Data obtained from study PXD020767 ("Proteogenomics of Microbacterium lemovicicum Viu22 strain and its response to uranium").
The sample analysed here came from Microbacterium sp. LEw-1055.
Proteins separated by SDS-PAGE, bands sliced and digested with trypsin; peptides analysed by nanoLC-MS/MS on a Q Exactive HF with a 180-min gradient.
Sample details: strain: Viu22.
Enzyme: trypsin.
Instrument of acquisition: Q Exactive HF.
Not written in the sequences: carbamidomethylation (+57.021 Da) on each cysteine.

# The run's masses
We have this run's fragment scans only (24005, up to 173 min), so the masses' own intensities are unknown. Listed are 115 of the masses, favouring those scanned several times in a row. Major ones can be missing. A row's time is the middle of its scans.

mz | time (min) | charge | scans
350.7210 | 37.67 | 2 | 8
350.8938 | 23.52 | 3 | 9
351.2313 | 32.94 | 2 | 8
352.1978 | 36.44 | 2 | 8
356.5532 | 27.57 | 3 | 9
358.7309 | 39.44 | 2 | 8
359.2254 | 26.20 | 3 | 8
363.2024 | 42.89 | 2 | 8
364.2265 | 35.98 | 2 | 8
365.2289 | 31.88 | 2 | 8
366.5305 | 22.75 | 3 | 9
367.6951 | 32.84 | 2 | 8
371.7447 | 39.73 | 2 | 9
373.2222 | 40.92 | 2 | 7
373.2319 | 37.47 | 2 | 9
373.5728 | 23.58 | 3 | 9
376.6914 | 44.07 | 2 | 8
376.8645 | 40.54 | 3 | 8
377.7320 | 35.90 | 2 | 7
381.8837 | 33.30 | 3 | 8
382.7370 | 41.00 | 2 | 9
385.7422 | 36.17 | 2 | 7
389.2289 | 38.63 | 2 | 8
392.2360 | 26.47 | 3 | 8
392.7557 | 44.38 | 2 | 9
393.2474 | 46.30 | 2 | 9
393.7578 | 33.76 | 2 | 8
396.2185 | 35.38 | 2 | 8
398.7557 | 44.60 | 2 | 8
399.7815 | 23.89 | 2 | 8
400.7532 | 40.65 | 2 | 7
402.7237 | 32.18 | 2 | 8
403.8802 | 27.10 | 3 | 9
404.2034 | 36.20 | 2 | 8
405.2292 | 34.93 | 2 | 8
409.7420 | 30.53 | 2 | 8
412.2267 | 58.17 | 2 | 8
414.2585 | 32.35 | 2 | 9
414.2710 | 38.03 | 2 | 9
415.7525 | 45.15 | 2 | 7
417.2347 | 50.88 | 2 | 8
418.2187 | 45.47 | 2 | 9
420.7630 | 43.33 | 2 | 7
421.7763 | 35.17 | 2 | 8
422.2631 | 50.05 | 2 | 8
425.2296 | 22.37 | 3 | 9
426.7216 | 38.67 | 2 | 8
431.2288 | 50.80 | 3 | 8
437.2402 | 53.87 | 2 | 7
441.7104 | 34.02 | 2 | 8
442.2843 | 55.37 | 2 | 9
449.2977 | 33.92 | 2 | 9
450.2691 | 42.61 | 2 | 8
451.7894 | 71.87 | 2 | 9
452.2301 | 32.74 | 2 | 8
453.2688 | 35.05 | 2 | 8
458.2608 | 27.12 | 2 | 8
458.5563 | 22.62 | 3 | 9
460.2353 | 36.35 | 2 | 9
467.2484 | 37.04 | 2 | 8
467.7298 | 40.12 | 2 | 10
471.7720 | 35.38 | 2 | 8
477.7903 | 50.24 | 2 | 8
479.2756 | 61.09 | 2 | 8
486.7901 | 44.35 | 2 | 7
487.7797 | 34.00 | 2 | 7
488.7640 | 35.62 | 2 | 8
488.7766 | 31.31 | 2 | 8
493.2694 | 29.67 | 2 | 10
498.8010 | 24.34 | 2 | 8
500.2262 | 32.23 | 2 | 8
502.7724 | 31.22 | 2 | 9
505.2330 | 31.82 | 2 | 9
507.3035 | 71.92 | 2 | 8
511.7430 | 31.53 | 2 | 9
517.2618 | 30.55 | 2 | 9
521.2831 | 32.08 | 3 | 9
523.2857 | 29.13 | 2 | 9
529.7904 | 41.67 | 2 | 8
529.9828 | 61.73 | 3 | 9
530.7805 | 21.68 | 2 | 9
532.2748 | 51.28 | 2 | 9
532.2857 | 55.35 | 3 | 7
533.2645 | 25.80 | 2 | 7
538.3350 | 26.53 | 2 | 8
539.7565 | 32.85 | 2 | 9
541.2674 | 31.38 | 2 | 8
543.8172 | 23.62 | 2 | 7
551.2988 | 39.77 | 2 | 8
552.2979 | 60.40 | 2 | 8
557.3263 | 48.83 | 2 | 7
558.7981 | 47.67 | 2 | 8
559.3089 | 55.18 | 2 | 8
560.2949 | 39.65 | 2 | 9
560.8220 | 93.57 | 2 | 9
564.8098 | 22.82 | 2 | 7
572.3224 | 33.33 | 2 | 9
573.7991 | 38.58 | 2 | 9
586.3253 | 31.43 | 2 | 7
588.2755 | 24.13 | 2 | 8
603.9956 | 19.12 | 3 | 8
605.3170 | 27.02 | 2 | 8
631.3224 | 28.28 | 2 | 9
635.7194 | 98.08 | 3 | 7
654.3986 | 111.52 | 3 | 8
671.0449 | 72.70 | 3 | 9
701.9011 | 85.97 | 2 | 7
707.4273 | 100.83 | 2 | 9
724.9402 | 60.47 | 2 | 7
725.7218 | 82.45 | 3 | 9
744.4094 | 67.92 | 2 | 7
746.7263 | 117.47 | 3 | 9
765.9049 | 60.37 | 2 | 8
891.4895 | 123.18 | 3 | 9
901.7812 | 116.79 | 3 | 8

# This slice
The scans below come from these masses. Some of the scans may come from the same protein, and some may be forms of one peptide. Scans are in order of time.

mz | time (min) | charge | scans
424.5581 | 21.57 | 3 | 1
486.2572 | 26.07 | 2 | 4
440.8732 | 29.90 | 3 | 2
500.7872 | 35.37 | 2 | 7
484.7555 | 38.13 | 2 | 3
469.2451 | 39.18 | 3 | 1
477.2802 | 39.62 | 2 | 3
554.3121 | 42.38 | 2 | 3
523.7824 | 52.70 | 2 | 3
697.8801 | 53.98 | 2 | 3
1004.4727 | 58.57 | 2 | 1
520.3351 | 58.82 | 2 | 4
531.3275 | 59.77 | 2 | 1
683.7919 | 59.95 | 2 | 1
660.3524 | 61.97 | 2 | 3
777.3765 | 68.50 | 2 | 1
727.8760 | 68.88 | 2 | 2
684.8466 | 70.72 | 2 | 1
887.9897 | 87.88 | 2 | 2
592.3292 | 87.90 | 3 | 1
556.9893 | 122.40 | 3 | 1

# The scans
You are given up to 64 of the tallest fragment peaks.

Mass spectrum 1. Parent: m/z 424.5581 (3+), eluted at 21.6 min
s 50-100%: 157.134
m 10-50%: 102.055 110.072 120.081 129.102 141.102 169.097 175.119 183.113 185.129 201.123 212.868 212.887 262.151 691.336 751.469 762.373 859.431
ID: ALEVPAGKDESR
Conf.: 0.99
Marked peaks: y1 175.119; y2 262.151; y6 691.336; y7 762.373; y8 859.431; b2 185.129; a2 157.134; internal PA-CO 141.102; internal PA 169.097; Imm-E 102.055

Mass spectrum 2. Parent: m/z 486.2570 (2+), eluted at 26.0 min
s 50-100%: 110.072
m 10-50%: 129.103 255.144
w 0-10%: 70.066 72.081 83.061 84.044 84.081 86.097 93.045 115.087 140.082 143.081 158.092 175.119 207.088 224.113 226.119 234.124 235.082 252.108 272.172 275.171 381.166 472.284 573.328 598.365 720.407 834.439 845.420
ID: HNFTSIPR
Conf.: 0.99
Marked peaks: y1 175.119; y2 272.172; y4 472.284; y5 573.328; y6 720.407; y7 834.439; b2 252.108; y1-NH3 158.092; y2-NH3 255.144; b2-NH3 235.082; b3-H2O 381.166; a2 224.113; Imm-P 70.066; Imm-L/I 86.097; Imm-H 110.072

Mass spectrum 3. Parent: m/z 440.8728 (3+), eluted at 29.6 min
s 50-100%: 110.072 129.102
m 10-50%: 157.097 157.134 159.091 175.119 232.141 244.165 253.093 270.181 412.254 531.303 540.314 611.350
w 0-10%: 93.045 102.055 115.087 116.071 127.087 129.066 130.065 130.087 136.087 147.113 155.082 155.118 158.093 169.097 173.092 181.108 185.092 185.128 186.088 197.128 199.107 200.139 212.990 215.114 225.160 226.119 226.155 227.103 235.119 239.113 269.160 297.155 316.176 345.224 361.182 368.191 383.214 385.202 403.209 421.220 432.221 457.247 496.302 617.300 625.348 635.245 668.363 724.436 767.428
ID: HDPSDTHWLGR
Conf.: 0.99
Marked peaks: y1 175.119; y2 232.141; y3 345.224; y4 531.303; y5 668.363; b2 253.093; y1-NH3 158.093; y2-NH3 215.114; b6-H2O 635.245; Imm-H 110.072; Imm-W 159.091

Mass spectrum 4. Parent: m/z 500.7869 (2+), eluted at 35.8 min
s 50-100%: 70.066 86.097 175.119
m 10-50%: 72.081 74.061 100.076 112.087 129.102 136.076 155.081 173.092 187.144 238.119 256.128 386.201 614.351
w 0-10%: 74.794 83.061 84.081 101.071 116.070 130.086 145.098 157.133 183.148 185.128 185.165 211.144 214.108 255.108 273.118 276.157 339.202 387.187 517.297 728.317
ID: ATTLPLQEK
Conf.: 0.98
Marked peaks: y2 276.157; y4 517.297; y5 614.351; b2 173.092; y1-H2O 129.102; y1-NH3 130.086; y3-H2O 386.201; y3-NH3 387.187; b2-H2O 155.081; b3-H2O 256.128; a2 145.098; internal LP-CO 183.148; internal LP 211.144; internal PLQ 339.202; Imm-P 70.066; Imm-T 74.061; Imm-K-NH3 84.081; Imm-L/I 86.097; Imm-Q 101.071

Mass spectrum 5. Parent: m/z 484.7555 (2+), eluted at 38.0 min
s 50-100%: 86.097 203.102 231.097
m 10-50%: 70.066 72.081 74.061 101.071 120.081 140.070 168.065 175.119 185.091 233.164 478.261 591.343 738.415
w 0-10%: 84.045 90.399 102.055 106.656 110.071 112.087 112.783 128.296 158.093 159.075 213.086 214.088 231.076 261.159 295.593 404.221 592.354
ID: TEFLTTTR
Conf.: 0.99
Marked peaks: y1 175.119; y4 478.261; y5 591.343; y6 738.415; b2 231.097; y1-NH3 158.093; b2-H2O 213.086; a1 74.061; a2 203.102; internal FL-CO 233.164; internal FL 261.159; Imm-E-H2O 84.045; Imm-L/I 86.097; Imm-E 102.055; Imm-R-NH3 112.087; Imm-F 120.081

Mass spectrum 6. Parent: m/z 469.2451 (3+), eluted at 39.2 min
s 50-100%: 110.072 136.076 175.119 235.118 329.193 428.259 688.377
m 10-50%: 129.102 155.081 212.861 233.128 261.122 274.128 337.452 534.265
ID: HPGIEPSPYVPGR
Conf.: 0.99
Marked peaks: y1 175.119; y3 329.193; y4 428.259; y6 688.377; b2 235.118; b5 534.265; b3-H2O 274.128; internal PG 155.081; internal PY-CO 233.128; internal PY 261.122; Imm-H 110.072; Imm-Y 136.076

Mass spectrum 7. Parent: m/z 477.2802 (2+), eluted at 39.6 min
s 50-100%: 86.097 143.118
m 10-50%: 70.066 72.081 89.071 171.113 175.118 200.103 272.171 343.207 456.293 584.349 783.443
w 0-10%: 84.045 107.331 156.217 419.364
ID: GLAQQLAPR
Conf.: 0.99
Marked peaks: y1 175.118; y2 272.171; y3 343.207; y4 456.293; y5 584.349; y7 783.443; b2 171.113; a2 143.118; internal AQ 200.103; Imm-P 70.066; Imm-Q-NH3 84.045; Imm-L/I 86.097

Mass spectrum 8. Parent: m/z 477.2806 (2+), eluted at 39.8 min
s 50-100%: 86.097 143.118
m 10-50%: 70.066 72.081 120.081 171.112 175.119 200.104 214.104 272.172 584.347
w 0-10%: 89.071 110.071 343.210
The same precursor as scan 7 and at about the same time. The peaks in common include scan 7's b2, y1, y2, y3 and y5.
ID: GLAQQLAPR
Conf.: 0.99
Marked peaks: y1 175.119; y2 272.172; y3 343.210; y5 584.347; b2 171.112; a2 143.118; internal AQ 200.104; Imm-P 70.066; Imm-L/I 86.097

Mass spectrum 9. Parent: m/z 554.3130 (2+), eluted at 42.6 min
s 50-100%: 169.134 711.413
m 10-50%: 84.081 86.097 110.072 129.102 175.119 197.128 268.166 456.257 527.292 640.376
ID: EAPVALASPPR
Conf.: 0.99
Marked peaks: y1 175.119; y4 456.257; y5 527.292; y6 640.376; y7 711.413; internal PV-CO 169.134; internal PV 197.128; internal APV 268.166; Imm-L/I 86.097

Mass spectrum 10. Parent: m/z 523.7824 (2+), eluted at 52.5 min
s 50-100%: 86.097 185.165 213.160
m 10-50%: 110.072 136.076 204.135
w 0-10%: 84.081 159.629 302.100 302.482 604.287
ID: VLVMGEDVGK
Conf.: 0.90
Marked peaks: y2 204.135; y6 604.287; b2 213.160; a2 185.165; internal GED 302.100; Imm-K-NH3 84.081; Imm-L/I 86.097

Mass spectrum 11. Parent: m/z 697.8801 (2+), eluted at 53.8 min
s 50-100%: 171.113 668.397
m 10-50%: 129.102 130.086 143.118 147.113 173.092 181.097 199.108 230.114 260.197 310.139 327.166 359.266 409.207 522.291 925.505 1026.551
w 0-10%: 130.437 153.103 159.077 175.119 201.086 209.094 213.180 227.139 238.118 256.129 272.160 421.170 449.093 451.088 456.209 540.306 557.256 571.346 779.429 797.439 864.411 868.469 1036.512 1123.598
ID: VATPTGAEPPDVLK
Conf.: 0.99
Marked peaks: y1 147.113; y2 260.197; y3 359.266; y5 571.346; y6 668.397; y7 797.439; y8 868.469; y9 925.505; y10 1026.551; y11 1123.598; b2 171.113; b3 272.160; y1-H2O 129.102; y1-NH3 130.086; y7-H2O 779.429; b2-H2O 153.103; a2 143.118; internal TG 159.077; internal AT 173.092; internal TP-H2O 181.097; internal TP 199.108; internal AE 201.086; internal TGA 230.114; internal PTG-H2O 238.118; internal PTG 256.129; internal PPD 310.139; internal PTGA 327.166; internal PPDV 409.207; internal PTGAE 456.209; internal PPDVL 522.291

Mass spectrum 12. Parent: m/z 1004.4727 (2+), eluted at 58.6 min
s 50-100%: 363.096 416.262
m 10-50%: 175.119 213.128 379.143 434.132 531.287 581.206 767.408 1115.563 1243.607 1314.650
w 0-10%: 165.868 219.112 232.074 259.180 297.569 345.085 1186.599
ID: FACSDIAGAGYQHVDGAIR
Conf.: 0.99
Marked peaks: y1 175.119; y4 416.262; y5 531.287; y7 767.408; y10 1115.563; y11 1186.599; y12 1243.607; y13 1314.650; b2 219.112; b3 379.143; b5 581.206; internal AC 232.074; internal CSD-H2O 345.085; internal CSD 363.096; internal ACSD 434.132

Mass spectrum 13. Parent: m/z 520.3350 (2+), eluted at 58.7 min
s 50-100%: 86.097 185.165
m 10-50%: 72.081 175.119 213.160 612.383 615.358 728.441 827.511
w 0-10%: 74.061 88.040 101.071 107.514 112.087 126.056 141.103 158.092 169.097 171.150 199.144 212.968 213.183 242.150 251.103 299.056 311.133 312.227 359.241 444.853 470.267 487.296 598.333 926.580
ID: IVVLQQALR
Conf.: 0.99
Marked peaks: y1 175.119; y3 359.241; y4 487.296; y5 615.358; y6 728.441; y7 827.511; y8 926.580; b2 213.160; b3 312.227; y1-NH3 158.092; y4-NH3 470.267; y5-NH3 598.333; a2 185.165; internal VV-CO 171.150; internal VV 199.144; internal LQ 242.150; Imm-V 72.081; Imm-L/I 86.097; Imm-Q 101.071; Imm-R-NH3 112.087

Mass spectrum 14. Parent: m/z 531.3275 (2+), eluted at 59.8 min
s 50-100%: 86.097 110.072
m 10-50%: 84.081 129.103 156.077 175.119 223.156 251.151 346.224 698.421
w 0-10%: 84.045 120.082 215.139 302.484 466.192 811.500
ID: HLIPALLER
Conf.: 0.90
Marked peaks: y1 175.119; y6 698.421; y7 811.500; b2 251.151; b3-H2O 346.224; a2 223.156; Imm-E-H2O 84.045; Imm-L/I 86.097; Imm-H 110.072

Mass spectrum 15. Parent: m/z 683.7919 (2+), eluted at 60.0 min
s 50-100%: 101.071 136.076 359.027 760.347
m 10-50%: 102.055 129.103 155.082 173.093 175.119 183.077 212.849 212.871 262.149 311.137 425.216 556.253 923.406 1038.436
ID: EAQDYGFMYSR
Conf.: 0.99
Marked peaks: y1 175.119; y2 262.149; y3 425.216; y4 556.253; y6 760.347; y7 923.406; y8 1038.436; b2-H2O 183.077; b3-H2O 311.137; a1 102.055; a2 173.093; Imm-Q 101.071; Imm-Y 136.076

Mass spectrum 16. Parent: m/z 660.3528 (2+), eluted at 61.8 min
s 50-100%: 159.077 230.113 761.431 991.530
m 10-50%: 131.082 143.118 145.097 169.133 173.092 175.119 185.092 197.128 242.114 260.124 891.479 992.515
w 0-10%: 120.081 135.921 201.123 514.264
ID: SAAVTEPSLAFAR
Conf.: 0.85
Lower-ranked matches: none of these [0.15]
Marked peaks: y1 175.119; y7 761.431; y9 991.530; b2 159.077; b3 230.113; a2 131.082; internal PS 185.092; internal VT 201.123; Imm-F 120.081

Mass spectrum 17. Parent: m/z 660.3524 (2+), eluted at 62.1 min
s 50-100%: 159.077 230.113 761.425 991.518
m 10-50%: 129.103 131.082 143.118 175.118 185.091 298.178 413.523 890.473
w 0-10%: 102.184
Same precursor as scan 16 and at about the same time. Shared peaks include scan 16's b2, b3, y1, y7 and y9.
ID: SAAVTEPSLAFAR
Conf.: 0.99
Marked peaks: y1 175.118; y7 761.425; y8 890.473; y9 991.518; b2 159.077; b3 230.113; a2 131.082; internal PS 185.091; internal PSL 298.178

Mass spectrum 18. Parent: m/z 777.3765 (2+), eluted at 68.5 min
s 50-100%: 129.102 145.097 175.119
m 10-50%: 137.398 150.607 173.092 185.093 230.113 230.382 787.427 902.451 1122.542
ID: TAGTTGYDALAEIDR
Conf.: 0.90
Marked peaks: y1 175.119; y7 787.427; y8 902.451; y10 1122.542; b2 173.092; b3 230.113; a2 145.097

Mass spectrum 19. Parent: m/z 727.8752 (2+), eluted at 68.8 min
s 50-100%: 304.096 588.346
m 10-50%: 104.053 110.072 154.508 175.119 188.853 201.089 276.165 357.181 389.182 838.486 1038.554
ID: MGDIAEHIAQLTR
Conf.: 0.99
Marked peaks: y1 175.119; y2 276.165; y5 588.346; y7 838.486; y9 1038.554; b3 304.096; internal AE 201.089; Imm-M 104.053; Imm-H 110.072

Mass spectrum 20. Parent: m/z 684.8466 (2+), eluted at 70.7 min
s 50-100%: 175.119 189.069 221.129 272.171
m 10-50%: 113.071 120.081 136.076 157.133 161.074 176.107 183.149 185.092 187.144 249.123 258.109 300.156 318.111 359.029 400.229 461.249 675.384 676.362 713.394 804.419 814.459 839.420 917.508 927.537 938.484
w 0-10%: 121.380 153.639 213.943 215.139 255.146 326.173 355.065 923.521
ID: GMEIVYSTEALR
Conf.: 0.99
Marked peaks: y1 175.119; y6 676.362; y7 839.420; y8 938.484; b2 189.069; b3 318.111; a2 161.074; Imm-Y 136.076

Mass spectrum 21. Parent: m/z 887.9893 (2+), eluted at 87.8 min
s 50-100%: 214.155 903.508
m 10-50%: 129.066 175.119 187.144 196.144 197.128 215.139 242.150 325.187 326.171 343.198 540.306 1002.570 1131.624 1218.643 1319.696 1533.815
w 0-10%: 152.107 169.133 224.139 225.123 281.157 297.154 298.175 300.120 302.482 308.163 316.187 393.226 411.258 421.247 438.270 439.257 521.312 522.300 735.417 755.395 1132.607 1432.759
ID: QITLTSEVPAGATIAFR
Conf.: 0.99
Marked peaks: y1 175.119; y3 393.226; y7 735.417; y9 903.508; y10 1002.570; y11 1131.624; y12 1218.643; y13 1319.696; y14 1432.759; y15 1533.815; b2 242.150; b3 343.198; b2-H2O 224.139; b2-NH3 225.123; b3-H2O 325.187; b3-NH3 326.171; b4-H2O 438.270; b4-NH3 439.257; b5-NH3 540.306; b7-H2O 755.395; a2 214.155; internal AG 129.066; internal VP-CO 169.133; internal IT-CO 187.144; internal VP 197.128; internal IT 215.139; internal PAGA 297.154; internal TLT-H2O 298.175; internal TLT 316.187

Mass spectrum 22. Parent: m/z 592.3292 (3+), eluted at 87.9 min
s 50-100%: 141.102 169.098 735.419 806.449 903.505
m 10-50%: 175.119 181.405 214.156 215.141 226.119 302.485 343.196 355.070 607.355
The same neutral mass as scan 21, at another charge and at about the same time. The peaks in common include scan 21's b3, y1, y7 and y9.
ID: QITLTSEVPAGATIAFR
Conf.: 0.90
Marked peaks: y1 175.119; y5 607.355; y7 735.419; y8 806.449; y9 903.505; b3 343.196; a2 214.156; internal PA-CO 141.102; internal PA 169.098; internal IT 215.141; internal PAG 226.119

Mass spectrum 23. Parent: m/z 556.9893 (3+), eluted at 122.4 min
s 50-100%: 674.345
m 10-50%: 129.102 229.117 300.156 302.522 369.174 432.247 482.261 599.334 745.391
ID: VSLADLIVLAGNAGVEK
Conf.: 0.90
Marked peaks: y4 432.247; y7 674.345; y8 745.391; b6 599.334; y1-H2O 129.102; y6-H2O++ 300.156; internal DL 229.117

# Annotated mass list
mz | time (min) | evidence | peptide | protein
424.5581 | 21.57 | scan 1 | ALEVPAGKDESR | -
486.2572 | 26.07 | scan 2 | HNFTSIPR | Cytochrome c oxidase subunit 1 (A0A147F189)
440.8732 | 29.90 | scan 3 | HDPSDTHWLGR | -
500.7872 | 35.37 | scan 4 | ATTLPLQEK | Cytochrome c oxidase subunit 1 (A0A147F189)
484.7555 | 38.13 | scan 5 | TEFLTTTR | -
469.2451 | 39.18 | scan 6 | HPGIEPSPYVPGR | -
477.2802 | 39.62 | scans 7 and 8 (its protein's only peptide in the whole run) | GLAQQLAPR | Oxidoreductase (A0A147ESY5) (rests on one peptide)
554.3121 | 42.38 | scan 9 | EAPVALASPPR | -
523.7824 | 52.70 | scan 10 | VLVMGEDVGK | -
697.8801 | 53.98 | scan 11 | VATPTGAEPPDVLK | -
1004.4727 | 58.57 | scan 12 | FACSDIAGAGYQHVDGAIR | -
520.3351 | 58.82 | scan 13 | IVVLQQALR | carB
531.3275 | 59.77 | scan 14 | HLIPALLER | -
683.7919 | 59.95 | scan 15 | EAQDYGFMYSR | -
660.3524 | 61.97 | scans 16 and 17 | SAAVTEPSLAFAR | -
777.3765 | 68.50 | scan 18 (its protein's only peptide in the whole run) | TAGTTGYDALAEIDR | treY (rests on one peptide)
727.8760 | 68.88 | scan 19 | MGDIAEHIAQLTR | -
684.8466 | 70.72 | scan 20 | GMEIVYSTEALR | carB
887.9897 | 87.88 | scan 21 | QITLTSEVPAGATIAFR | -
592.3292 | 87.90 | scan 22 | QITLTSEVPAGATIAFR | -
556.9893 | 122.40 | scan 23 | VSLADLIVLAGNAGVEK | -

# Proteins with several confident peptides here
- Scans 2 and 4: 2 peptides of Cytochrome c oxidase subunit 1 (NS220_01300, A0A147F189, Microbacterium testaceum). These scans cover residues 2-10 and 539-546 of its 587 residues.
- Scans 13 and 20: 2 peptides of Carbamoyl phosphate synthase large chain (carB, A0A147F5A9, Microbacterium testaceum). These scans cover residues 432-440 and 721-732 of its 1095 residues.